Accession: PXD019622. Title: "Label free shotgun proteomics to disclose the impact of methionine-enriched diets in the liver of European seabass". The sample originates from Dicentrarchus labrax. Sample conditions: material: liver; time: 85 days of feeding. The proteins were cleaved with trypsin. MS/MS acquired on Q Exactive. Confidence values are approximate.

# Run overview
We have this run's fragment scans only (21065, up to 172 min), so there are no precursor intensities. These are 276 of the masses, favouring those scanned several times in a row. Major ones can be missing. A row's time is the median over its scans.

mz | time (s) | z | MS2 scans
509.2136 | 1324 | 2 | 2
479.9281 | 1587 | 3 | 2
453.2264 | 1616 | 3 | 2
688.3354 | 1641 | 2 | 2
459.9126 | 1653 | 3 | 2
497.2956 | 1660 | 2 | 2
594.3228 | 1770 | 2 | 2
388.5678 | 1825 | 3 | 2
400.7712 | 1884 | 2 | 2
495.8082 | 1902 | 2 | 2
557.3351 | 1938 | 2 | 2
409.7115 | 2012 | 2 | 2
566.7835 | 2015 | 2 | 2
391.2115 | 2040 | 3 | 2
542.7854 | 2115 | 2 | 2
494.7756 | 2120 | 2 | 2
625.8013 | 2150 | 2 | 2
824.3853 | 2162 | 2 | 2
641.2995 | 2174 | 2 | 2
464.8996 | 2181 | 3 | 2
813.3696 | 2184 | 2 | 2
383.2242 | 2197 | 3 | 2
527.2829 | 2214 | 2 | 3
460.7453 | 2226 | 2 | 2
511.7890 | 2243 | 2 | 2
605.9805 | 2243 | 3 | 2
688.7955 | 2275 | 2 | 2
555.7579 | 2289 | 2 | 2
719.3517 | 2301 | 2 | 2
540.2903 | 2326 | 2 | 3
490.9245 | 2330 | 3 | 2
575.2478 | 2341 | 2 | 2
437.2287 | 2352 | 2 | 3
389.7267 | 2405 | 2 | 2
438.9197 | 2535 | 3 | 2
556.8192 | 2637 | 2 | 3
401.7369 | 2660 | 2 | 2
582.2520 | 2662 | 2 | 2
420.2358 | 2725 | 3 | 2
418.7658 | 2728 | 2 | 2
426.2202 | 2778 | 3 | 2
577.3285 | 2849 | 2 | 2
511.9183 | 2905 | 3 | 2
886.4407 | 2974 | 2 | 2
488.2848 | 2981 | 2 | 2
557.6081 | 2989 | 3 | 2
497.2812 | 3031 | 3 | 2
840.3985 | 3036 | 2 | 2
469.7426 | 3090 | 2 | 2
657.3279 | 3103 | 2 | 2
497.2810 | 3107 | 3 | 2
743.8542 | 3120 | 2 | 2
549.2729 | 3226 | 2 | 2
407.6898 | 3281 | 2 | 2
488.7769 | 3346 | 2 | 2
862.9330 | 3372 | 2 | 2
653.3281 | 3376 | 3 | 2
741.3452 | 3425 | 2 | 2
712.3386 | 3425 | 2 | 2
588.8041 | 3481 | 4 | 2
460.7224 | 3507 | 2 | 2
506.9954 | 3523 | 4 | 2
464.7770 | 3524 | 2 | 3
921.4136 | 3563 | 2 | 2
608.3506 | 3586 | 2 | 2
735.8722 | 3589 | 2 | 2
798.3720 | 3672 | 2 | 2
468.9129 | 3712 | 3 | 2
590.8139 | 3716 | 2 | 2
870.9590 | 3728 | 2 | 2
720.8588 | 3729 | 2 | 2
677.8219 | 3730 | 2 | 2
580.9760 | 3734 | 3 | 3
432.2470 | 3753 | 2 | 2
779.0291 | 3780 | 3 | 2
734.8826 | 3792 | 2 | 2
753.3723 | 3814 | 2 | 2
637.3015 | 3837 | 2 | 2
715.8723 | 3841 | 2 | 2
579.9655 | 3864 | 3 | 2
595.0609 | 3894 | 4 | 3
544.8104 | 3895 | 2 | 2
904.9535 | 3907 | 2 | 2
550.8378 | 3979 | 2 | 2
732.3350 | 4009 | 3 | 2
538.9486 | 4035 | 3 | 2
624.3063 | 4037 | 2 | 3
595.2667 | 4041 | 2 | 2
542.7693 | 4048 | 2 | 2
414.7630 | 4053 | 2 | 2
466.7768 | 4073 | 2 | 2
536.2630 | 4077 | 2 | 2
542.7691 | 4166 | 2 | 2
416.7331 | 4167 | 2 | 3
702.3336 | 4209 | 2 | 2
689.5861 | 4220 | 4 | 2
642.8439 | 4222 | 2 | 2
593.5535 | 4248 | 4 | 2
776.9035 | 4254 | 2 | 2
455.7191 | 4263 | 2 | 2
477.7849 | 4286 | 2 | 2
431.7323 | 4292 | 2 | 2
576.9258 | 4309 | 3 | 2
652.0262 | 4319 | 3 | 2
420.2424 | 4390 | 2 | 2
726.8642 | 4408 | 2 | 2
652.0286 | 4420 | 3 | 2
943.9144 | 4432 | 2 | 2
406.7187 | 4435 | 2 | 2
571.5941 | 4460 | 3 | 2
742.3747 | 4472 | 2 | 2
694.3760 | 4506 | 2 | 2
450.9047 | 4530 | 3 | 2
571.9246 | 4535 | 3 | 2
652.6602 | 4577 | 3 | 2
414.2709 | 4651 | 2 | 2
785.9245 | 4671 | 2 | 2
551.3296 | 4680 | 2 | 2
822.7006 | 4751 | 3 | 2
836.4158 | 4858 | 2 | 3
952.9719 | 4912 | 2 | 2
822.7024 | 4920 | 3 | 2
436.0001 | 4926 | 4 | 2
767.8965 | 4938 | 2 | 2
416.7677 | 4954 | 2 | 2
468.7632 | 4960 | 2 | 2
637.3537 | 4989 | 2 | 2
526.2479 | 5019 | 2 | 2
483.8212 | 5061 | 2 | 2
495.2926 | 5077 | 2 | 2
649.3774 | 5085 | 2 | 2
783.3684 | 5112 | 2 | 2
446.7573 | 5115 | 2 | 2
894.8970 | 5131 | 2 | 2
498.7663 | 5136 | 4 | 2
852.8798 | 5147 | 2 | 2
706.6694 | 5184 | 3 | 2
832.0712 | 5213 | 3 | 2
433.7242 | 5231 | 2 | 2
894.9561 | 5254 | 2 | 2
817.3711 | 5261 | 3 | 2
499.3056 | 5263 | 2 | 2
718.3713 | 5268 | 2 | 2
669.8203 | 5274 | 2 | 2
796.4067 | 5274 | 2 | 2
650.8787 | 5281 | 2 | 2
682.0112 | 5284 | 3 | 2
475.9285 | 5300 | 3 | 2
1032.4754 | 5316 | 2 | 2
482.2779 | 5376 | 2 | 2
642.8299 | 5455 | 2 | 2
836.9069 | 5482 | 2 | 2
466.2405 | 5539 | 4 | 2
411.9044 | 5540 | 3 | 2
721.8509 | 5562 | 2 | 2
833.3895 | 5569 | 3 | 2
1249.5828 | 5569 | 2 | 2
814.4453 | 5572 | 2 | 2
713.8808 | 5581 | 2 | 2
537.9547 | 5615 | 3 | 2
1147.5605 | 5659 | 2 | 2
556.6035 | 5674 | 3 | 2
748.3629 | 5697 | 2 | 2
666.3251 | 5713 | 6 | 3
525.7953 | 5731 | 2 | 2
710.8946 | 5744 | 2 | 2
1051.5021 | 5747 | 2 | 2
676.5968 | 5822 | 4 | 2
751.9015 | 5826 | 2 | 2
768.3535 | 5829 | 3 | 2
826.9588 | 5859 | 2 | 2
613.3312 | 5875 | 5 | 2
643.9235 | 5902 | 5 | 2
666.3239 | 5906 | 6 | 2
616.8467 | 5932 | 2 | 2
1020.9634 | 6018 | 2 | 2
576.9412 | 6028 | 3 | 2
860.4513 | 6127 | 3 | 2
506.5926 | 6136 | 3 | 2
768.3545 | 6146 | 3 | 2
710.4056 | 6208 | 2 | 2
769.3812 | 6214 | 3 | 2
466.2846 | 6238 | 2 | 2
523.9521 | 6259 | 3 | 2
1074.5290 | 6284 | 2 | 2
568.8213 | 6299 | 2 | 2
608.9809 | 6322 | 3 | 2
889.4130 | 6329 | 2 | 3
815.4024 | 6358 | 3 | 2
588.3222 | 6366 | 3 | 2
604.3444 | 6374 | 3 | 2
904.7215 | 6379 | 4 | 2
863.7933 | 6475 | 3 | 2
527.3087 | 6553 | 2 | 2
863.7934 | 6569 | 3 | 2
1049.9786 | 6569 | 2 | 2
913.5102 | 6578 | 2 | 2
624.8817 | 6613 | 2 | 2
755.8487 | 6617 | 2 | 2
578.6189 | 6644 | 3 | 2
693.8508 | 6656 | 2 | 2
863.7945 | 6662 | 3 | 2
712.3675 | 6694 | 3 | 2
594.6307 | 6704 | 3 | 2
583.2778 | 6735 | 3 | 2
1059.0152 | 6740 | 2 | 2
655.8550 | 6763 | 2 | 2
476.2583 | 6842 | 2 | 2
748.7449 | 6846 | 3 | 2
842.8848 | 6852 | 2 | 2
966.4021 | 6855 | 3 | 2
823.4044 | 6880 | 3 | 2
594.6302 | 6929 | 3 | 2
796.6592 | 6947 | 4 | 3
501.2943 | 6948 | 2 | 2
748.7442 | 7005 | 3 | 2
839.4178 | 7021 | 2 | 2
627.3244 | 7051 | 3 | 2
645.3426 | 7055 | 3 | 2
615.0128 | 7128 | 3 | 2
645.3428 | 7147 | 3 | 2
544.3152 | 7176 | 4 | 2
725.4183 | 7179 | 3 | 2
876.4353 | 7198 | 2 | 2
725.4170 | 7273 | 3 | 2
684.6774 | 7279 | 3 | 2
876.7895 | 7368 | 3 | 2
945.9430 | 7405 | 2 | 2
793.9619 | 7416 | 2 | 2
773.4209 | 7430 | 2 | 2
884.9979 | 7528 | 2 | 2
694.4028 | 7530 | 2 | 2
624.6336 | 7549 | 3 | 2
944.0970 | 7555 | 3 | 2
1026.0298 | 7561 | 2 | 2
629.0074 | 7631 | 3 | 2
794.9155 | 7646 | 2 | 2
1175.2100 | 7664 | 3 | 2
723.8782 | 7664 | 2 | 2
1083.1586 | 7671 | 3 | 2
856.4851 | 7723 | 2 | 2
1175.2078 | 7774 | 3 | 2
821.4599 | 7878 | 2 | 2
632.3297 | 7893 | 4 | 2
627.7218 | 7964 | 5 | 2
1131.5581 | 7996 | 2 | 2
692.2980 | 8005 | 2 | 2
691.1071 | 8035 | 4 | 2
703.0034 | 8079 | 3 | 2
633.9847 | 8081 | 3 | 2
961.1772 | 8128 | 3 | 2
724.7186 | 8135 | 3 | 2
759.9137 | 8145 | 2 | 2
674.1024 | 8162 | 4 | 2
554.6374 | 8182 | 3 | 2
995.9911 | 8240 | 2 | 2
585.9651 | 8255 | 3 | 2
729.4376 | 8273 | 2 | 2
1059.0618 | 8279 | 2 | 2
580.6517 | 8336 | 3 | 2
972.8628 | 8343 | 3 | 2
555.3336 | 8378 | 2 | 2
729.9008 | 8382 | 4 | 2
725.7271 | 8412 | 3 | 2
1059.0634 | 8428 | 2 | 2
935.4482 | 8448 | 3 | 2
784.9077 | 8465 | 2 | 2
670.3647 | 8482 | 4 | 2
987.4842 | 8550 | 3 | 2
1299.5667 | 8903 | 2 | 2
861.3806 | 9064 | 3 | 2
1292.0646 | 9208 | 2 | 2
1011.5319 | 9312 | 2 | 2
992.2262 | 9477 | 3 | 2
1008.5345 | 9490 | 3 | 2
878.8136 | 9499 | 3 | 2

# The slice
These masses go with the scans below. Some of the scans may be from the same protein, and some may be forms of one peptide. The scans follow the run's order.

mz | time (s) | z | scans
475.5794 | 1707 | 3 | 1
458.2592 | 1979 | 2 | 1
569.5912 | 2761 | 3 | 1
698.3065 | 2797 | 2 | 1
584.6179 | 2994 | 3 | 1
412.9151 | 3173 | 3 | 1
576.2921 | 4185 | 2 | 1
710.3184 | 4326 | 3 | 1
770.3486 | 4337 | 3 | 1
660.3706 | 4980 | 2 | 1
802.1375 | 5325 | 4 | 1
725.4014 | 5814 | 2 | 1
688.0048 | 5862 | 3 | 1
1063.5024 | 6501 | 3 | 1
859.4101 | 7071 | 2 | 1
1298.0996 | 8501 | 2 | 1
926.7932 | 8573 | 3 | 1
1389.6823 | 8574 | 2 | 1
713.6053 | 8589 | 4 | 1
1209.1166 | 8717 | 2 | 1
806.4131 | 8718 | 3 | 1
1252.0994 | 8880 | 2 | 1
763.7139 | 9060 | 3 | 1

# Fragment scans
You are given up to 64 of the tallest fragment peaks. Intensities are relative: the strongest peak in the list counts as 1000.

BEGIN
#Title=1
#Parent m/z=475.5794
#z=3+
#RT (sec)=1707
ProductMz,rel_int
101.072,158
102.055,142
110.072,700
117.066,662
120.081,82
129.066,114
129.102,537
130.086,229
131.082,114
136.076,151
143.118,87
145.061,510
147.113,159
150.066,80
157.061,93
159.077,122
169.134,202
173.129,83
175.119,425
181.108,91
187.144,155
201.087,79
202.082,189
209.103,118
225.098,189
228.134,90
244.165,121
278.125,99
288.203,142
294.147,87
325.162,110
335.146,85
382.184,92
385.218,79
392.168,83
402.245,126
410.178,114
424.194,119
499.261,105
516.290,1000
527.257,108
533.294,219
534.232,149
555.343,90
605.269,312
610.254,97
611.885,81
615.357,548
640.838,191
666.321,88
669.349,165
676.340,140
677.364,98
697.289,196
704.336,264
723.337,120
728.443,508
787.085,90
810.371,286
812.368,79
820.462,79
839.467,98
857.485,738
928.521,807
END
Peptide call: SGGASHAELVNNLR [99%]
From: Protein-L-isoaspartate(D-aspartate) O-methyltransferase (pcmt, A0A8C4GEX7)
Fragment assignments: 101.07 = int GA-CO | 102.06 = imm E | 110.07 = imm H | 117.07 = a2 | 129.07 = int GA | 131.08 = int AS-CO | 145.06 = b2 | 159.08 = int AS | 175.12 = y1 | 181.11 = int HA-CO | 201.09 = int AE | 202.08 = b3 | 209.10 = int HA | 225.10 = int SH | 228.13 = int NL | 288.20 = y2 | 385.22 = y3-NH3 | 402.25 = y3 | 499.26 = y4-NH3 | 516.29 = y4 | 533.29 = y9++ | 615.36 = y5 | 640.84 = y12++ | 669.35 = y13++ | 697.29 = b8 | 728.44 = y6 | 810.37 = b9 | 839.47 = y7-H2O | 857.49 = y7 | 928.52 = y8

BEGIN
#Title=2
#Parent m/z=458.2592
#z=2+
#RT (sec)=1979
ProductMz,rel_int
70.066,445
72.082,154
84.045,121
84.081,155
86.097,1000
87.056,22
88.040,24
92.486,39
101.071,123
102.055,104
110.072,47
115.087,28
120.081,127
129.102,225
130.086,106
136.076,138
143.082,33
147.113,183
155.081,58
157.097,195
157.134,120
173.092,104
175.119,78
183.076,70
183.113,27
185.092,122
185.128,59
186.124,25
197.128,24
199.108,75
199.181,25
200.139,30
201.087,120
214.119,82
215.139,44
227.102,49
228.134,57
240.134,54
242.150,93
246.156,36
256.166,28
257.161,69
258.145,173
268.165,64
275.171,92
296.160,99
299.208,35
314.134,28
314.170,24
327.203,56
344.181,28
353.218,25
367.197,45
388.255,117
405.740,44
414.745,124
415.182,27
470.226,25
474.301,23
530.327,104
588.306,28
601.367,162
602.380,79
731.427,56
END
Peptide call: SPETILQK [99%]
From: Eukaryotic translation initiation factor 2 subunit 2 (eif2s2, A0A8P4FWB5)
Fragment assignments: 70.07 = imm P | 84.05 = imm E-H2O | 84.08 = imm K-NH3 | 86.10 = imm L/I | 101.07 = imm Q | 102.06 = imm E | 129.10 = y1-H2O | 130.09 = y1-NH3 | 147.11 = y1 | 157.10 = a2 | 185.09 = b2 | 197.13 = int TI-H2O | 199.11 = int PE-CO | 215.14 = int TI | 227.10 = int PE | 242.15 = int LQ | 257.16 = y2-H2O | 258.15 = y2-NH3 | 275.17 = y2 | 314.13 = b3 | 344.18 = int ETI | 388.26 = y3 | 405.74 = y7-H2O++ | 414.75 = y7++ | 415.18 = b4 | 602.38 = y5 | 731.43 = y6

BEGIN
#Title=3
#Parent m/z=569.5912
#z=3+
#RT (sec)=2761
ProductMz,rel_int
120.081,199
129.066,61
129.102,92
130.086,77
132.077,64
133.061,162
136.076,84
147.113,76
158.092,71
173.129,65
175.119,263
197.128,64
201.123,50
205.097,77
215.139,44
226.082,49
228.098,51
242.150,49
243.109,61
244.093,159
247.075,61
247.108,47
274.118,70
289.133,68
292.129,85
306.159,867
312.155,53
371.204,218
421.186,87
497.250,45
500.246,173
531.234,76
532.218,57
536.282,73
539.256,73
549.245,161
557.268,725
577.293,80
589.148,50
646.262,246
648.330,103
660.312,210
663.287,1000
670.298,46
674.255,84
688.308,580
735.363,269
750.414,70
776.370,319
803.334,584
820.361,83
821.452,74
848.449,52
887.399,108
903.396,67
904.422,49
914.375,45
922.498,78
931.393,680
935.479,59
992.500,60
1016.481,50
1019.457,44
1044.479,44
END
Peptide call: RVDEGMDQINQDMR [99%]
From: Synaptosomal-associated protein (LOC127361537, A0A8C4D8T7)
Fragment assignments: 120.08 = b2-NH3++ | 158.09 = y1-NH3 | 175.12 = y1 | 242.15 = int QI | 243.11 = int NQ | 244.09 = int DQ | 247.08 = int MD | 289.13 = y2-NH3 | 306.16 = y2 | 371.20 = b3 | 421.19 = y3 | 500.25 = b4 | 531.23 = y4-H2O | 532.22 = y4-NH3 | 539.26 = b5-H2O | 549.25 = y4 | 557.27 = b5 | 646.26 = y5-NH3 | 660.31 = a6 | 663.29 = y5 | 670.30 = b6-H2O | 688.31 = b6 | 776.37 = y6 | 803.33 = b7 | 887.40 = y7-NH3 | 903.40 = a8 | 904.42 = y7 | 914.38 = b8-NH3 | 931.39 = b8 | 1016.48 = a9 | 1019.46 = y8 | 1044.48 = b9

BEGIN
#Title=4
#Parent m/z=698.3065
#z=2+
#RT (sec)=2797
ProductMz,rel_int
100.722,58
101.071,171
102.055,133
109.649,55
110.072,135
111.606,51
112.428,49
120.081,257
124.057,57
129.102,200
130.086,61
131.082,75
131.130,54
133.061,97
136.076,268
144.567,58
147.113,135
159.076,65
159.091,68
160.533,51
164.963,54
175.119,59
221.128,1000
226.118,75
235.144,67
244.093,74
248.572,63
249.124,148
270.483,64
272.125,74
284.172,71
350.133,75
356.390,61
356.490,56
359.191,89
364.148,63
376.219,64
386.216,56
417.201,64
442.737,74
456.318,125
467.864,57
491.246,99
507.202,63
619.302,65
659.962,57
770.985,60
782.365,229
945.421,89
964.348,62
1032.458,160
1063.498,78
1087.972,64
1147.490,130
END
Peptide call: TFDSYYQDQTK [99%]
From: Alpha-mannosidase (man2a1, A0A8P4K163)
Fragment assignments: 101.07 = imm Q | 120.08 = imm F | 129.10 = y1-H2O | 130.09 = y1-NH3 | 136.08 = imm Y | 147.11 = y1 | 221.13 = a2 | 244.09 = int QD | 249.12 = b2 | 350.13 = int FDS | 359.19 = y3-NH3 | 364.15 = b3 | 376.22 = y3 | 491.25 = y4 | 619.30 = y5 | 782.37 = y6 | 945.42 = y7 | 1032.46 = y8 | 1147.49 = y9

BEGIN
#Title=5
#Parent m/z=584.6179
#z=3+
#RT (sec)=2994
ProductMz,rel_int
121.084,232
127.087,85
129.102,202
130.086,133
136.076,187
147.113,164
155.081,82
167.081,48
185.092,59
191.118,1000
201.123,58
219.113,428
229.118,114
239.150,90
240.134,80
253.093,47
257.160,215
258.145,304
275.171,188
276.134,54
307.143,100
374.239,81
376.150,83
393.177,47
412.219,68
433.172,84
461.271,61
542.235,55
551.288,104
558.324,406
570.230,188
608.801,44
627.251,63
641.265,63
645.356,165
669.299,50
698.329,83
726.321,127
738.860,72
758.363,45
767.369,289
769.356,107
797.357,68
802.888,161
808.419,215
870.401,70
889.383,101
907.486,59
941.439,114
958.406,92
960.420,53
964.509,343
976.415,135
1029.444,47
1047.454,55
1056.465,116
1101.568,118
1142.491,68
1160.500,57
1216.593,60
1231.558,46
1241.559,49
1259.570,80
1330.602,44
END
Peptide call: FAGPYDHGVYSPSVQK [99%]
From: Uricase (uox, A0A8C4IAE6)
Fragment assignments: 127.09 = int GP-CO | 129.10 = y1-H2O | 130.09 = y1-NH3 | 136.08 = imm Y | 147.11 = y1 | 155.08 = int GP | 167.08 = int SP-H2O | 185.09 = int SP | 191.12 = a2 | 219.11 = b2 | 253.09 = int DH | 257.16 = y2-H2O | 258.15 = y2-NH3 | 275.17 = y2 | 276.13 = b3 | 374.24 = y3 | 376.15 = int PYD | 412.22 = int PSVQ | 433.17 = int GPYD | 461.27 = y4 | 551.29 = y10++ | 558.32 = y5 | 570.23 = int PYDHG | 608.80 = y11++ | 645.36 = y6 | 669.30 = int PYDHGV | 738.86 = y13++ | 758.36 = y14-H2O++ | 767.37 = y14++ | 802.89 = y15++ | 808.42 = y7 | 907.49 = y8 | 964.51 = y9 | 1101.57 = y10 | 1216.59 = y11
Further peaks fit a co-eluting peptide: IDATADYIC(+57.02)K, charge 2, m/z 585.28; its peaks: 229.12 = b2 | 307.14 = y2 | 769.36 = y6 | 870.40 = y7 | 941.44 = y8 | 1056.47 = y9

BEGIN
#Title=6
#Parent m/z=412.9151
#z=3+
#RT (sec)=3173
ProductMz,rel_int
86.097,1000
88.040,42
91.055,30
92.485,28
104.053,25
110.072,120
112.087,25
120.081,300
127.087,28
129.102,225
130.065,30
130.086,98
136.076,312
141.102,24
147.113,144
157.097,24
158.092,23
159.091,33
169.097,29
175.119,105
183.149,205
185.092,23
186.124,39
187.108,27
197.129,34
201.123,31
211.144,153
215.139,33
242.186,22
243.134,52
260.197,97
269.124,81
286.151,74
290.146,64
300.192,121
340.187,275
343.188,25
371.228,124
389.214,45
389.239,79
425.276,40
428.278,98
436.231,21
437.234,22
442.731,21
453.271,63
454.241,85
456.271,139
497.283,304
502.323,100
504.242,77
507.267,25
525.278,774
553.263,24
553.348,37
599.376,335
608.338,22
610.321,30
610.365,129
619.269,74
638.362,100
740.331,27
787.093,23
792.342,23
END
Peptide call: unidentified

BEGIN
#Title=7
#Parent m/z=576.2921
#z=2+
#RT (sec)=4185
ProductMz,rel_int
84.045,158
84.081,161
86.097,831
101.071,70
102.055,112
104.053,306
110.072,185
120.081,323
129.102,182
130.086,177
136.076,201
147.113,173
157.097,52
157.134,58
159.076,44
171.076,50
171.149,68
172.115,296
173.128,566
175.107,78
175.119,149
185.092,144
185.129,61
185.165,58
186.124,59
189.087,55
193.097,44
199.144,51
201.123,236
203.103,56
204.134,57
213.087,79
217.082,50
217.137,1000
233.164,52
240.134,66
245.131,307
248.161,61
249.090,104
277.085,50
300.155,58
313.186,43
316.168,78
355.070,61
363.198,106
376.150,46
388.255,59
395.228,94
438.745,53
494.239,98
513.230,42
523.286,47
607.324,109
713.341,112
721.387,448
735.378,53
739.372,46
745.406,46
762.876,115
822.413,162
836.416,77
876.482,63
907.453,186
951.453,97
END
Peptide call: MLADPTGAFTK [99%]
From: Peroxiredoxin-5 (A0A8K2A5E9)
Fragment assignments: 84.08 = imm K-NH3 | 86.10 = imm L/I | 104.05 = imm M | 120.08 = imm F | 129.10 = y1-H2O | 130.09 = y1-NH3 | 147.11 = y1 | 157.13 = int LA-CO | 159.08 = int TG | 185.09 = int DP-CO | 185.13 = int LA | 213.09 = int DP | 217.14 = a2 | 245.13 = b2 | 248.16 = y2 | 300.16 = int LAD | 316.17 = b3 | 395.23 = y3 | 523.29 = y5 | 721.39 = y7 | 836.42 = y8 | 907.45 = y9

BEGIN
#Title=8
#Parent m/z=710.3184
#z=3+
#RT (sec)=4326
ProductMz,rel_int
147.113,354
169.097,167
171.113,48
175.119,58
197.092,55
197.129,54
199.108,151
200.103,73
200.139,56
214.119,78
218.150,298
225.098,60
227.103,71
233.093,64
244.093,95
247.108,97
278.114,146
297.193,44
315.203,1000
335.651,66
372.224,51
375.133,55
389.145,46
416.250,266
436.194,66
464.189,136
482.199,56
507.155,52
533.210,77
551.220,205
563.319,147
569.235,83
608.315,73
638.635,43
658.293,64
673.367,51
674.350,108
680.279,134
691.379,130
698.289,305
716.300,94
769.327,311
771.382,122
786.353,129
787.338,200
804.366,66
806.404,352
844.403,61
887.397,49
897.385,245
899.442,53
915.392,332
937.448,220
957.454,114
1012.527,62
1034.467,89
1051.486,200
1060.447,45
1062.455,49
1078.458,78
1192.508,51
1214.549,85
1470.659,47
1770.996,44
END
Peptide call: EGASHSFAQYNMDQFTPAK [99%]
From: F-actin-capping protein subunit alpha (capza1b, A0A8C4H183)
Fragment assignments: 147.11 = y1 | 169.10 = int PA | 171.11 = int TP-CO | 199.11 = int TP | 200.10 = int AQ | 200.14 = y2-H2O | 218.15 = y2 | 225.10 = int SH | 244.09 = int DQ | 278.11 = int YN | 297.19 = y3-H2O | 315.20 = y3 | 375.13 = int MDQ | 416.25 = y4 | 464.19 = b5-H2O | 482.20 = b5 | 551.22 = b6-H2O | 563.32 = y5 | 569.24 = b6 | 673.37 = y6-H2O | 674.35 = y6-NH3 | 691.38 = y6 | 698.29 = b7-H2O | 716.30 = b7 | 769.33 = b8-H2O | 787.34 = b8 | 806.40 = y7 | 887.40 = a9 | 897.39 = b9-H2O | 915.39 = b9 | 937.45 = y8 | 1034.47 = y9-NH3 | 1051.49 = y9 | 1060.45 = b10-H2O | 1078.46 = b10 | 1192.51 = b11 | 1214.55 = y10

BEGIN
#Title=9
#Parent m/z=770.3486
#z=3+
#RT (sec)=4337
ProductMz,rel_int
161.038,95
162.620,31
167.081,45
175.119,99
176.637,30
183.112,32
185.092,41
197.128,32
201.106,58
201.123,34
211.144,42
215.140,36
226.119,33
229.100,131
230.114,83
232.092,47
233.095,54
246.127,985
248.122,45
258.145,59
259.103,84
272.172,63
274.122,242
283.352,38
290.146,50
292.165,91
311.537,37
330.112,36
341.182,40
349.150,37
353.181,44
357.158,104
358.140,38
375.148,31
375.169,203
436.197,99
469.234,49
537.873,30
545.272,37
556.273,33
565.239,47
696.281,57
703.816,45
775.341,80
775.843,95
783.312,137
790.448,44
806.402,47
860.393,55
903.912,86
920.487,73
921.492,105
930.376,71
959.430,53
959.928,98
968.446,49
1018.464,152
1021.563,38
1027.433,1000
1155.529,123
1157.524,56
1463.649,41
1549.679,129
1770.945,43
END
Peptide call: C(+57.02)LTQSGISGSYKPFSMETC(+57.02)R [99%]
From: EF-hand domain-containing protein (sri, A0A8P4G3D3)
Fragment assignments: 175.12 = y1 | 183.11 = int IS-H2O | 197.13 = int LT-H2O | 201.12 = int IS | 215.14 = int LT | 230.11 = int TQ | 232.09 = int SGS | 246.13 = a2 | 258.15 = int SGI | 274.12 = b2 | 292.17 = int YK | 357.16 = b3-H2O | 375.17 = b3 | 436.20 = y3 | 565.24 = y4 | 696.28 = y5 | 775.34 = y13++ | 775.84 = y13++ isotope | 783.31 = y6 | 860.39 = y15++ | 903.91 = y16++ | 930.38 = y7 | 959.43 = y17-NH3++ | 959.93 = y17-NH3++ isotope | 1018.46 = y18++ | 1027.43 = y8 | 1155.53 = y9 | 1549.68 = y13

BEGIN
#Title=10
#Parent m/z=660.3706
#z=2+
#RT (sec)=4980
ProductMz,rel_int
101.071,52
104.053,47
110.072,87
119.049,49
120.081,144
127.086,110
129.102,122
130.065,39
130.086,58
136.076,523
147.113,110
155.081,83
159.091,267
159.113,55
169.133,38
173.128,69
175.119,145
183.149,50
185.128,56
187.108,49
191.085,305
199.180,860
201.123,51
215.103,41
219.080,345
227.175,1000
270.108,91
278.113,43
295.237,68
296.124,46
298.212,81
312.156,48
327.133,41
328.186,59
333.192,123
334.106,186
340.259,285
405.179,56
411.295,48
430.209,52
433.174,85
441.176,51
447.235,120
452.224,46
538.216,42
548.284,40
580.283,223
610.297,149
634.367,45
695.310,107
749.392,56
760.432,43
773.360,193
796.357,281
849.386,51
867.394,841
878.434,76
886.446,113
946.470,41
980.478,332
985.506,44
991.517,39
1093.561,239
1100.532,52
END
Peptide call: LLLIATDQNYR [99%]
From: VWFA domain-containing protein (col6a1, A0A8P4GLQ6)
Fragment assignments: 101.07 = imm Q | 136.08 = imm Y | 175.12 = y1 | 185.13 = int IA | 199.18 = a2 | 227.18 = b2 | 278.11 = int NY | 298.21 = int LIA | 340.26 = b3 | 411.30 = int LLIA | 452.22 = y3 | 580.28 = y4 | 695.31 = y5 | 796.36 = y6 | 849.39 = y7-H2O | 867.39 = y7 | 980.48 = y8 | 1093.56 = y9
Further peaks fit a co-eluting peptide: ISEIEDGAFLAR, charge 2, m/z 660.84; its peaks: 201.12 = b2 | 634.37 = y6 | 749.39 = y7 | 878.43 = y8 | 991.52 = y9

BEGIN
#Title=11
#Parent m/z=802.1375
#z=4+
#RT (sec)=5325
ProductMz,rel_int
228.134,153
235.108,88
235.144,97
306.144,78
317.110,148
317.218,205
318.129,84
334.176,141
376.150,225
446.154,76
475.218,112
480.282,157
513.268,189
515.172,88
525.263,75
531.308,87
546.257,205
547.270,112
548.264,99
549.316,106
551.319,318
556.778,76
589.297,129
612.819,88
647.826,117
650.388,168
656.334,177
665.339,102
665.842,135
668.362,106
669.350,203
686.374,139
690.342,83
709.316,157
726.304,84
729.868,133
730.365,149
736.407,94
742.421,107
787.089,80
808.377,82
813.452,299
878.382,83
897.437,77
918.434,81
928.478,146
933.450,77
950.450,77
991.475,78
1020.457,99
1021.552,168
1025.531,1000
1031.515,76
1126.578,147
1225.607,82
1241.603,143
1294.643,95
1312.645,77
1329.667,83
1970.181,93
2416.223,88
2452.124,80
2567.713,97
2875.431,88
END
Peptide call: QVIAHHPMQSISFASGGDTDTPDYVAYVAK [90%]
From: SHC (Src homology 2 domain containing) transforming protein 2 (shc2, A0A8C4DHE1)
Fragment assignments: 228.13 = b2 | 235.11 = int SF | 306.14 = int SFA | 317.11 = int SGGD | 317.22 = y3 | 318.13 = int TDT | 334.18 = int YVA | 376.15 = int PDY | 475.22 = int PDYV | 480.28 = y4 | 513.27 = y9++ | 531.31 = b5-H2O | 546.26 = int PDYVA | 549.32 = b5 | 551.32 = y5 | 612.82 = b11-H2O++ | 650.39 = y6 | 656.33 = b12-H2O++ | 665.34 = b12++ | 665.84 = b12++ isotope | 668.36 = b6-H2O | 669.35 = b6-NH3 | 686.37 = b6 | 709.32 = int PDYVAY | 729.87 = b13-H2O++ | 730.37 = b13-NH3++ | 813.45 = y7 | 897.44 = b8-NH3 | 928.48 = y8 | 1025.53 = y9 | 1126.58 = y10 | 1225.61 = b11-NH3 | 1241.60 = y11 | 1312.65 = b12-NH3 | 1329.67 = b12

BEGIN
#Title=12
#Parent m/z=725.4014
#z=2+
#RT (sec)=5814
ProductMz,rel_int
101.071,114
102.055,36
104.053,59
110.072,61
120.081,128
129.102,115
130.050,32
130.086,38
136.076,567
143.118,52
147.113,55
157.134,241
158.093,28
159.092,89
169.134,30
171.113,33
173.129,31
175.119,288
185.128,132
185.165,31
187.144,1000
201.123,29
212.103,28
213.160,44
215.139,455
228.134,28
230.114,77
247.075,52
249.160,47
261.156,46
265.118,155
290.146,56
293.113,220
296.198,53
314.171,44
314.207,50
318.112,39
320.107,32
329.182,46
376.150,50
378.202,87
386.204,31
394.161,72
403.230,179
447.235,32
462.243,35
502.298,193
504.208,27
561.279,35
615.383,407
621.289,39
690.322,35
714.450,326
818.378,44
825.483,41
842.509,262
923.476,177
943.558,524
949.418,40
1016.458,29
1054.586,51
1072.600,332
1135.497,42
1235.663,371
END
Peptide call: TLYETQVLVLDR [99%]
From: Uricase (uox, A0A8C4IAE6)
Fragment assignments: 101.07 = imm Q | 102.06 = imm E | 136.08 = imm Y | 158.09 = y1-NH3 | 175.12 = y1 | 185.17 = int VL-CO | 187.14 = a2 | 212.10 = int TQ-H2O | 213.16 = int VL | 215.14 = b2 | 228.13 = int QV | 230.11 = int TQ | 265.12 = int YE-CO | 290.15 = y2 | 293.11 = int YE | 329.18 = int TQV | 376.15 = int YET-H2O | 378.20 = b3 | 386.20 = y3-NH3 | 394.16 = int YET | 403.23 = y3 | 502.30 = y4 | 615.38 = y5 | 714.45 = y6 | 825.48 = y7-NH3 | 842.51 = y7 | 943.56 = y8 | 1054.59 = y9-H2O | 1072.60 = y9 | 1235.66 = y10

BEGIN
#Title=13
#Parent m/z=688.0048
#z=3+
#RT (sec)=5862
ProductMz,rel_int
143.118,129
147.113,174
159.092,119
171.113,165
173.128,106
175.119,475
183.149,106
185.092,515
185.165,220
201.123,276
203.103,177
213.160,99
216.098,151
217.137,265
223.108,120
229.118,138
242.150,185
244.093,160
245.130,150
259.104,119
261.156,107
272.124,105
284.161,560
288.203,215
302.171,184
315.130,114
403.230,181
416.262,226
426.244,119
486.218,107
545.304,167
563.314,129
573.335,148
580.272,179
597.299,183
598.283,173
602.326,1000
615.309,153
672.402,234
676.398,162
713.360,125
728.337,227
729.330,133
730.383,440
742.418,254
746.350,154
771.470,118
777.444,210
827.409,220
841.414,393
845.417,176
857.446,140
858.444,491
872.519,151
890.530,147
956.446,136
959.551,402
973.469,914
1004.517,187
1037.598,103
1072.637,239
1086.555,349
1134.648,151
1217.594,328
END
Peptide call: QTGINTMVMLDQQGEQLR [99%]
From: Synaptosomal-associated protein (LOC127361537, A0A8C4D8T7)
Fragment assignments: 143.12 = int GI-CO | 171.11 = int GI | 175.12 = y1 | 201.12 = int LD-CO | 216.10 = int NT | 217.14 = int ML-CO | 229.12 = int LD | 242.15 = int QL | 244.09 = int DQ | 245.13 = int ML | 288.20 = y2 | 315.13 = int QGE | 416.26 = y3 | 545.30 = y4 | 597.30 = b6-H2O | 598.28 = b6-NH3 | 602.33 = y5 | 615.31 = b6 | 713.36 = y6-NH3 | 728.34 = b7-H2O | 729.33 = b7-NH3 | 730.38 = y6 | 746.35 = b7 | 827.41 = b8-H2O | 841.41 = y7-NH3 | 845.42 = b8 | 858.44 = y7 | 956.45 = y8-NH3 | 973.47 = y8 | 1086.56 = y9 | 1217.59 = y10
Further peaks fit a co-eluting peptide: TTVLSTVVAVAANK, charge 2, m/z 687.40; its peaks: 147.11 = y1 | 203.10 = b2 | 261.16 = y2 | 302.17 = b3 | 403.23 = y4 | 573.34 = y6 | 672.40 = y7 | 771.47 = y8 | 872.52 = y9 | 959.55 = y10 | 1072.64 = y11

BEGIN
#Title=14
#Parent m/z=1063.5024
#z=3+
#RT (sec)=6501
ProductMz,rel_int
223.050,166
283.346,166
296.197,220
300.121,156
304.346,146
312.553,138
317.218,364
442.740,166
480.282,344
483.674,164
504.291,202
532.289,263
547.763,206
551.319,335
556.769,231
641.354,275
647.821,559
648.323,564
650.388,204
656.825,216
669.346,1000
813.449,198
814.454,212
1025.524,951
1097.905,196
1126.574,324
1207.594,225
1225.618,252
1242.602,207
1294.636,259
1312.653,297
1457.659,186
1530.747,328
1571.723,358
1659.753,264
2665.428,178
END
Against scan 11, the neutral mass is about 17.04 Da lighter. The peaks in common include that scan's y3, y4, y5, y6, y7, y9 and y10. Shifted by that mass, divided by the ion's charge: scan 11's b5 to 532.29, b6 to 669.35, b12 to 1312.65, b12++ to 656.83.
Peptide call: (-17.03)-QVIAHHPMQSISFASGGDTDTPDYVAYVAK [99%]
From: SHC (Src homology 2 domain containing) transforming protein 2 (shc2, A0A8C4DHE1)
Fragment assignments: 296.20 = a3 | 317.22 = y3 | 480.28 = y4 | 504.29 = a5 | 532.29 = b5 | 547.76 = b10-H2O++ | 551.32 = y5 | 556.77 = b10++ | 641.35 = a6 | 647.82 = b12-H2O++ | 648.32 = b12-H2O++ isotope | 650.39 = y6 | 656.83 = b12++ | 669.35 = b6 | 813.45 = y7 | 1025.52 = y9 | 1126.57 = y10 | 1207.59 = b11-H2O | 1225.62 = b11 | 1294.64 = b12-H2O | 1312.65 = b12 | 1530.75 = b14 | 1571.72 = y15

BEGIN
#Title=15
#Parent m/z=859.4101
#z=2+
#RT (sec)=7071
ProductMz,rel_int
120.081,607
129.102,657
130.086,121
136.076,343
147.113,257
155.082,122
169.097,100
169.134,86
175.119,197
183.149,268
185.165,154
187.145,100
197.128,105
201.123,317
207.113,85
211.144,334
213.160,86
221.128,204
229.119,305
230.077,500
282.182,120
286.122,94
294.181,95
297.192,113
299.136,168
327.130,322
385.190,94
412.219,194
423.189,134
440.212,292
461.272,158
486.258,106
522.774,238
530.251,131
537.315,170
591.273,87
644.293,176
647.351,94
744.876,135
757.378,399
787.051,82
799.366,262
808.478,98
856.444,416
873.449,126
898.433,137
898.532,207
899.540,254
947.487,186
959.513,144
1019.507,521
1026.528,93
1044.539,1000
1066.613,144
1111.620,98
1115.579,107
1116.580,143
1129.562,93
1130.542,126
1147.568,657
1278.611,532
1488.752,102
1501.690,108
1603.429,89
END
Peptide call: DNPLMQYVLNHSMR [99%]
From: Catechol-O-methyltransferase domain-containing protein 1 (COMTD1, E6ZHH2)
Fragment assignments: 136.08 = imm Y | 175.12 = y1 | 230.08 = b2 | 299.14 = a3 | 327.13 = b3 | 412.22 = a4 | 423.19 = b4-NH3 | 440.21 = b4 | 530.25 = y4 | 644.29 = y5 | 744.88 = y12++ | 757.38 = y6 | 856.44 = y7 | 1019.51 = y8 | 1129.56 = y9-H2O | 1130.54 = y9-NH3 | 1147.57 = y9 | 1278.61 = y10 | 1488.75 = y12
Further peaks fit a co-eluting peptide: VETGVLKPGMVVTFAPPC(+57.02)LTTEVK, charge 3, m/z 858.46; its peaks: 147.11 = y1 | 229.12 = b2 | 486.26 = b5 | 947.49 = y8 | 1044.54 = y9 | 1111.62 = b11 | 1115.58 = y10

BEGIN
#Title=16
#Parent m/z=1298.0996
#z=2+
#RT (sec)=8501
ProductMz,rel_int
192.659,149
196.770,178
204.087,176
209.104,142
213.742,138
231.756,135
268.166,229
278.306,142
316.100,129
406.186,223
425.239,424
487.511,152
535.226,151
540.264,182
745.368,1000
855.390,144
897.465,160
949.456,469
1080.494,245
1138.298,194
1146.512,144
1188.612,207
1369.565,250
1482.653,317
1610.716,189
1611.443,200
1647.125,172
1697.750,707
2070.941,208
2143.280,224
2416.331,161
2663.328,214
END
Peptide call: APVLDDSTVSQLC(+57.02)EMGFPLEAC(+57.02)R [90%]
From: Ubiquitin carboxyl-terminal hydrolase (A0A8C4E3Q0)
Fragment assignments: 268.17 = b3 | 406.19 = y3 | 425.24 = int PVLD | 535.23 = y4 | 540.26 = int PVLDD | 745.37 = y6 | 949.46 = y8 | 1080.49 = y9 | 1369.57 = y11 | 1482.65 = y12 | 1610.72 = y13 | 1697.75 = y14

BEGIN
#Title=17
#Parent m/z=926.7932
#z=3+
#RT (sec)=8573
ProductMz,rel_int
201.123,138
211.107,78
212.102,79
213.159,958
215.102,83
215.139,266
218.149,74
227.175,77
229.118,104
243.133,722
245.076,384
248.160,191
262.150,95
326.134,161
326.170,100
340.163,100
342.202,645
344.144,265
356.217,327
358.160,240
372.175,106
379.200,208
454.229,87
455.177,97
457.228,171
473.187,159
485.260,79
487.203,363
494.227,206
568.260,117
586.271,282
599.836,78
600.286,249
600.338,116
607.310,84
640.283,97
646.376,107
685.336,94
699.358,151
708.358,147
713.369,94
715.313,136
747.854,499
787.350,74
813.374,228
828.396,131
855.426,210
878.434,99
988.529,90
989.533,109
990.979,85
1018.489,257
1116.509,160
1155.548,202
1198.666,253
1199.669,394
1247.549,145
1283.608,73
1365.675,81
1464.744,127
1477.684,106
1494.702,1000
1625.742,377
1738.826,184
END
Peptide call: VLEVDEIEIIMPNQHYFTIDMTK [99%]
From: Uricase (uox, A0A8C4IAE6)
Fragment assignments: 201.12 = int EV-CO | 211.11 = int EV-H2O | 212.10 = int PN | 213.16 = b2 | 215.10 = int VD | 215.14 = int TI | 227.18 = int II | 229.12 = int EV | 243.13 = int LE | 245.08 = int DE | 248.16 = y2 | 326.13 = int EVD-H2O | 340.16 = int PNQ | 342.20 = b3 | 344.14 = int EVD | 356.22 = int IEI | 358.16 = int DEI | 372.18 = int EIE | 379.20 = y3 | 457.23 = int LEVD | 473.19 = int EVDE | 485.26 = int EIEI | 487.20 = int DEIE | 494.23 = y4 | 607.31 = y5 | 640.28 = int PNQHY | 685.34 = b6 | 708.36 = y6 | 747.85 = y12++ | 787.35 = int PNQHYF | 813.37 = y13++ | 855.43 = y7 | 990.98 = y16++ | 1018.49 = y8 | 1155.55 = y9 | 1283.61 = y10 | 1477.68 = y12-NH3 | 1494.70 = y12 | 1625.74 = y13 | 1738.83 = y14

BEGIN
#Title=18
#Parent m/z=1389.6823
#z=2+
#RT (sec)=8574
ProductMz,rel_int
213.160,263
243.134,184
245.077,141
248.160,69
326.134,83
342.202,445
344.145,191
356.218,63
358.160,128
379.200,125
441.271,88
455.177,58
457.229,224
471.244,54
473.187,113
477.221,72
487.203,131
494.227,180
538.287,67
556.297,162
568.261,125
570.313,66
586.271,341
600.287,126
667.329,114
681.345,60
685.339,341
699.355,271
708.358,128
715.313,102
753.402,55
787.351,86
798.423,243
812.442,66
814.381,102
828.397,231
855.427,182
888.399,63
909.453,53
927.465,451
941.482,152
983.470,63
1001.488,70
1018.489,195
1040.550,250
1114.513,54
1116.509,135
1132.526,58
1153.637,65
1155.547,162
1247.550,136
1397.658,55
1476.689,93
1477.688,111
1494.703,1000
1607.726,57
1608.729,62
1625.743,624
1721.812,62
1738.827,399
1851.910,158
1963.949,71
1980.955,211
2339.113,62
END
Same neutral mass as scan 17, in a different charge state and at about the same time. The peaks in common include scan 17's y4, y6, y7, y8, y9, y12, y13 and y14.
Peptide call: VLEVDEIEIIMPNQHYFTIDMTK [90%]
From: Uricase (uox, A0A8C4IAE6)
Fragment assignments: 213.16 = b2 | 243.13 = int LE | 245.08 = int DE | 248.16 = y2 | 326.13 = int EVD-H2O | 342.20 = b3 | 344.15 = int EVD | 356.22 = int IEI | 358.16 = int DEI | 379.20 = y3 | 441.27 = b4 | 457.23 = int LEVD | 473.19 = int EVDE | 477.22 = int PNQH | 487.20 = int DEIE | 494.23 = y4 | 538.29 = b5-H2O | 556.30 = b5 | 667.33 = b6-H2O | 685.34 = b6 | 708.36 = y6 | 787.35 = int PNQHYF | 798.42 = b7 | 855.43 = y7 | 909.45 = b8-H2O | 927.47 = b8 | 1018.49 = y8 | 1040.55 = b9 | 1153.64 = b10 | 1155.55 = y9 | 1397.66 = y11 | 1476.69 = y12-H2O | 1477.69 = y12-NH3 | 1494.70 = y12 | 1607.73 = y13-H2O | 1608.73 = y13-NH3 | 1625.74 = y13 | 1721.81 = y14-NH3 | 1738.83 = y14 | 1851.91 = y15 | 1980.96 = y16

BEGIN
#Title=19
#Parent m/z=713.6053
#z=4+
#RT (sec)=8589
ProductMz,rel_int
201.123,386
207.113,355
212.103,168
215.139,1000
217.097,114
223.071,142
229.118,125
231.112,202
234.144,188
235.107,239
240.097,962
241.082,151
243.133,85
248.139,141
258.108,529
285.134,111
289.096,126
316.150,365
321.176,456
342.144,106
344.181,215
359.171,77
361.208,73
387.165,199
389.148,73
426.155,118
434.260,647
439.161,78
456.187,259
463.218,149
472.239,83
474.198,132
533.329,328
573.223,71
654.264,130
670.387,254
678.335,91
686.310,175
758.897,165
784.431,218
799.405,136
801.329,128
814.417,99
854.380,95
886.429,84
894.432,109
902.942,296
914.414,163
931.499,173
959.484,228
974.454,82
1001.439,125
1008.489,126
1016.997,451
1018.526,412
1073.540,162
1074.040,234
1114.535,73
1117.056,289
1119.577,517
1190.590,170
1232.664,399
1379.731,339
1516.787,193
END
Peptide call: TIEQFSLDIC(+57.02)QHFLTSFNHVLSSK [99%]
From: Uricase (uox, A0A8C4IAE6)
Fragment assignments: 201.12 = int SL | 207.11 = int FS-CO | 215.14 = b2 | 217.10 = int FS-H2O | 229.12 = int LD | 234.14 = y2 | 235.11 = int FS | 240.10 = int EQ-H2O | 243.13 = int IE | 258.11 = int EQ | 285.13 = int HF | 289.10 = int C(+57.02)Q | 316.15 = int SLD | 321.18 = y3 | 344.18 = b3 | 389.15 = int DIC(+57.02) | 426.16 = int C(+57.02)QH | 434.26 = y4 | 463.22 = int FSLD | 472.24 = b4 | 533.33 = y5 | 573.22 = int C(+57.02)QHF | 670.39 = y6 | 678.34 = y17+++ | 758.90 = y13++ | 784.43 = y7 | 814.42 = y14-NH3++ | 894.43 = y15-NH3++ | 902.94 = y15++ | 931.50 = y8 | 959.48 = y16++ | 1008.49 = y17-NH3++ | 1017.00 = y17++ | 1018.53 = y9 | 1073.54 = y18++ | 1074.04 = y18++ isotope | 1117.06 = y19++ | 1119.58 = y10 | 1190.59 = y20++ | 1232.66 = y11 | 1379.73 = y12 | 1516.79 = y13

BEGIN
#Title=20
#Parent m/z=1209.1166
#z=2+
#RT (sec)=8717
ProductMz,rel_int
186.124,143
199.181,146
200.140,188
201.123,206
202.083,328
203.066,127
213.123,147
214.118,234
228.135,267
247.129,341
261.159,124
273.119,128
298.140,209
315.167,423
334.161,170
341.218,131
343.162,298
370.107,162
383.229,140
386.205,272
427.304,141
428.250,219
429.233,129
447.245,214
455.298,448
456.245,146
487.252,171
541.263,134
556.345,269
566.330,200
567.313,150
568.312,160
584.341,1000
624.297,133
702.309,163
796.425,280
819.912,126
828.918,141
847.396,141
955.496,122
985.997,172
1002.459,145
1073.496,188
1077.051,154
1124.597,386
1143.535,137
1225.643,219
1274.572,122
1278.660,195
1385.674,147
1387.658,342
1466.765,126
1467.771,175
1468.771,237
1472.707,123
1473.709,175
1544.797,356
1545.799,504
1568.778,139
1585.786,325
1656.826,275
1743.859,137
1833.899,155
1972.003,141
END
Peptide call: KINVEPDGTGLTC(+57.02)SLASNILSDL [99%]
From: Peroxiredoxin-5 (A0A8K2A5E9)
Fragment assignments: 247.13 = y2 | 273.12 = int ASN | 315.17 = int SNI | 334.16 = y3 | 341.22 = int NIL | 343.16 = int NVE | 386.21 = int LASN | 427.30 = a4 | 428.25 = int SNIL | 429.23 = y4-H2O | 447.25 = y4 | 455.30 = b4 | 456.25 = int INVE | 541.26 = int PDGTGL | 556.35 = a5 | 566.33 = b5-H2O | 567.31 = b5-NH3 | 584.34 = b5 | 796.43 = b7 | 819.91 = b16-H2O++ | 828.92 = b16++ | 986.00 = b19++ | 1077.05 = b21-H2O++ | 1124.60 = b11 | 1225.64 = b12 | 1385.67 = b13 | 1472.71 = b14 | 1473.71 = b14 isotope | 1585.79 = b15 | 1656.83 = b16 | 1743.86 = b17 | 1833.90 = y18

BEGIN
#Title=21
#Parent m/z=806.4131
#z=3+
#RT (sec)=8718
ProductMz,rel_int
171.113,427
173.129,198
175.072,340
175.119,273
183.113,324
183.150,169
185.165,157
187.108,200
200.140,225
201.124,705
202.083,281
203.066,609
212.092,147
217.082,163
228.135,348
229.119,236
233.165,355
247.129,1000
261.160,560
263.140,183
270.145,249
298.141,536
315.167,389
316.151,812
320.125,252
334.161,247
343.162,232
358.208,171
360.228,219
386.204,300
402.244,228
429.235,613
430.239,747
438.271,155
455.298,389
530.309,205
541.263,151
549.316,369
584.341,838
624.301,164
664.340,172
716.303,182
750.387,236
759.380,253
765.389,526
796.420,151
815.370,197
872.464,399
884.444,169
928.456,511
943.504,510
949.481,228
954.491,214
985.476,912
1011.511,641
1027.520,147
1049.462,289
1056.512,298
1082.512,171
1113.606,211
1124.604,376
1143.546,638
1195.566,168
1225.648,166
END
Same neutral mass as scan 20, at another charge and at about the same time. Recurring here: scan 20's b4, b5, b7, b11, b12, y2 and y3.
Peptide call: KINVEPDGTGLTC(+57.02)SLASNILSDL [90%]
From: Peroxiredoxin-5 (A0A8K2A5E9)
Fragment assignments: 229.12 = y2-H2O | 247.13 = y2 | 315.17 = int SNI | 316.15 = y3-H2O | 334.16 = y3 | 343.16 = int NVE | 386.20 = int LASN | 429.24 = y4-H2O | 438.27 = b4-NH3 | 455.30 = b4 | 541.26 = int PDGTGL | 584.34 = b5 | 796.42 = b7 | 954.49 = b9 | 1011.51 = b10 | 1124.60 = b11 | 1225.65 = b12

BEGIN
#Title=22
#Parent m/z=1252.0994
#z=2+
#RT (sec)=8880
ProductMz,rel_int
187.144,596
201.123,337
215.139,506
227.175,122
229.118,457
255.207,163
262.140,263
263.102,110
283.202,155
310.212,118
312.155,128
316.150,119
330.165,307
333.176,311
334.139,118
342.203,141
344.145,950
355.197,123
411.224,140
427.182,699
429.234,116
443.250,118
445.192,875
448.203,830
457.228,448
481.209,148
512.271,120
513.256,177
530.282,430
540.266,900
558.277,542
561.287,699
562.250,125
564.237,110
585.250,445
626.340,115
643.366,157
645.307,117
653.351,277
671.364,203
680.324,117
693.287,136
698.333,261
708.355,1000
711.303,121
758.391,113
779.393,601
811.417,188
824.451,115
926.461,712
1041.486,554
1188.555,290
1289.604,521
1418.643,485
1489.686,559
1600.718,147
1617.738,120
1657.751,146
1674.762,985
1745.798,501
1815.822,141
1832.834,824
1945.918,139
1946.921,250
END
Peptide call: TLDDLLSAGQAETFDFAFIDADK [99%]
From: Catechol-O-methyltransferase domain-containing protein 1 (COMTD1, E6ZHH2)
Fragment assignments: 187.14 = a2 | 201.12 = int LS | 215.14 = b2 | 227.18 = int LL | 229.12 = int LD | 262.14 = y2 | 263.10 = int FD | 312.16 = b3-H2O | 316.15 = y3-NH3 | 330.17 = b3 | 333.18 = y3 | 334.14 = int DFA | 342.20 = int DLL | 344.15 = int LDD | 427.18 = b4-H2O | 429.23 = int DLLS | 445.19 = b4 | 448.20 = y4 | 457.23 = int LDDL | 481.21 = int FDFA | 530.28 = a5 | 540.27 = b5-H2O | 558.28 = b5 | 561.29 = y5 | 643.37 = a6 | 645.31 = y11++ | 653.35 = b6-H2O | 671.36 = b6 | 708.36 = y6 | 758.39 = b7 | 779.39 = y7 | 811.42 = b8-H2O | 926.46 = y8 | 1041.49 = y9 | 1188.56 = y10 | 1289.60 = y11 | 1418.64 = y12 | 1489.69 = y13 | 1600.72 = y14-NH3 | 1617.74 = y14 | 1674.76 = y15 | 1745.80 = y16 | 1832.83 = y17 | 1945.92 = y18 | 1946.92 = y18 isotope

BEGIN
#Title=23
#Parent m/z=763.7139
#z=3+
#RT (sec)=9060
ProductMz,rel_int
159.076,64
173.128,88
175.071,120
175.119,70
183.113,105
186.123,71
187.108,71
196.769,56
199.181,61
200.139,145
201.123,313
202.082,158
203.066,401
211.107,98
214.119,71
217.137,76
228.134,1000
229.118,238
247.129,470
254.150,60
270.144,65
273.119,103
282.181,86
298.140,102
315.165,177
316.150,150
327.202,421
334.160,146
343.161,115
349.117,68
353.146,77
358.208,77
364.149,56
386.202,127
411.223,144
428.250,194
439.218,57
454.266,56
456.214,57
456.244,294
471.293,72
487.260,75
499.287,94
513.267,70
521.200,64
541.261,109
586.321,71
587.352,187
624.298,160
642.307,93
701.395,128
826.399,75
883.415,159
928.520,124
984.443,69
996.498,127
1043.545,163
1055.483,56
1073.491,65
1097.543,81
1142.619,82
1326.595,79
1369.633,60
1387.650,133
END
Compared with scan 21, the neutral mass is about 128.10 Da lighter. The peaks in common include that scan's y2 and y3. Moved by the same mass: scan 21's b4 to 327.20 (b3 here), b5 to 456.24 (b4 here), b9 to 826.40 (b8 here), b10 to 883.42 (b9 here), b11 to 996.50 (b10 here).
Peptide call: INVEPDGTGLTC(+57.02)SLASNILSDL [90%]
From: Peroxiredoxin-5 (A0A8K2A5E9)
Fragment assignments: 159.08 = int GT | 173.13 = int SL-CO | 175.07 = int SD-CO | 183.11 = int SL-H2O | 186.12 = int NV-CO | 200.14 = a2 | 201.12 = int SL | 202.08 = int SN | 203.07 = int SD | 211.11 = b2-NH3 | 214.12 = int NV | 228.13 = b2 | 229.12 = y2-H2O | 247.13 = y2 | 273.12 = int ASN | 315.17 = int SNI | 316.15 = y3-H2O | 327.20 = b3 | 334.16 = y3 | 343.16 = int NVE | 349.12 = int TC(+57.02)S | 386.20 = int LASN | 428.25 = a4 | 439.22 = b4-NH3 | 456.24 = b4 | 541.26 = int PDGTGL | 826.40 = b8 | 883.42 = b9 | 996.50 = b10 | 1097.54 = b11 | 1326.60 = b13-H2O

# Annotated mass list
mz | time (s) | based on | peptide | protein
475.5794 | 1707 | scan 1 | SGGASHAELVNNLR | pcmt
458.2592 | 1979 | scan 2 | SPETILQK | eif2s2
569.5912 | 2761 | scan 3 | RVDEGMDQINQDMR | Synaptosomal-associated protein (A0A8C4D8T7)
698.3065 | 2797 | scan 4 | TFDSYYQDQTK | man2a1
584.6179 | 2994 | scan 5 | FAGPYDHGVYSPSVQK | uox
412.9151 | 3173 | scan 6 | unassigned | -
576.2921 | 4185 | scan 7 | MLADPTGAFTK | Peroxiredoxin-5 (A0A8K2A5E9)
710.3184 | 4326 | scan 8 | EGASHSFAQYNMDQFTPAK | capza1b
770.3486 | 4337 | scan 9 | C(+57.02)LTQSGISGSYKPFSMETC(+57.02)R | sri
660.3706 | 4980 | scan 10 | LLLIATDQNYR | col6a1
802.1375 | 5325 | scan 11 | QVIAHHPMQSISFASGGDTDTPDYVAYVAK | shc2
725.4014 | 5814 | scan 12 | TLYETQVLVLDR | uox
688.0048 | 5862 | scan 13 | QTGINTMVMLDQQGEQLR | Synaptosomal-associated protein (A0A8C4D8T7)
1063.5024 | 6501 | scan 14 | (-17.03)-QVIAHHPMQSISFASGGDTDTPDYVAYVAK | shc2
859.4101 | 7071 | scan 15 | DNPLMQYVLNHSMR | COMTD1
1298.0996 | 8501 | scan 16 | APVLDDSTVSQLC(+57.02)EMGFPLEAC(+57.02)R | Ubiquitin carboxyl-terminal hydrolase (A0A8C4E3Q0)
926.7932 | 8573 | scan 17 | VLEVDEIEIIMPNQHYFTIDMTK | uox
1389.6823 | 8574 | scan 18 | VLEVDEIEIIMPNQHYFTIDMTK | uox
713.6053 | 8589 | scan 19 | TIEQFSLDIC(+57.02)QHFLTSFNHVLSSK | uox
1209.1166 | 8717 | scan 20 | KINVEPDGTGLTC(+57.02)SLASNILSDL | Peroxiredoxin-5 (A0A8K2A5E9)
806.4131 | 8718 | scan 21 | KINVEPDGTGLTC(+57.02)SLASNILSDL | Peroxiredoxin-5 (A0A8K2A5E9)
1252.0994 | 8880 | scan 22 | TLDDLLSAGQAETFDFAFIDADK | COMTD1
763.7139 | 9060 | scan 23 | INVEPDGTGLTC(+57.02)SLASNILSDL | Peroxiredoxin-5 (A0A8K2A5E9)

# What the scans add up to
- Scans 3 and 13: 2 peptides of Synaptosomal-associated protein (LOC127361537, A0A8C4D8T7). These scans cover residues 58-89 of its 237 residues.
- Scans 5, 12, 17, 18 and 19: 4 peptides of Uricase (uox, A0A8C4IAE6). These scans cover residues 81-104 and 217-267 of its 299 residues.
- Scans 7, 20, 21 and 23: 3 peptides of Peroxiredoxin-5 (A0A8K2A5E9). These scans cover residues 124-134 and 168-190 of its 190 residues.
- Scans 15 and 22: 2 peptides of Catechol-O-methyltransferase domain-containing protein 1 (COMTD1, E6ZHH2). These scans cover residues 45-58 and 160-182 of its 256 residues.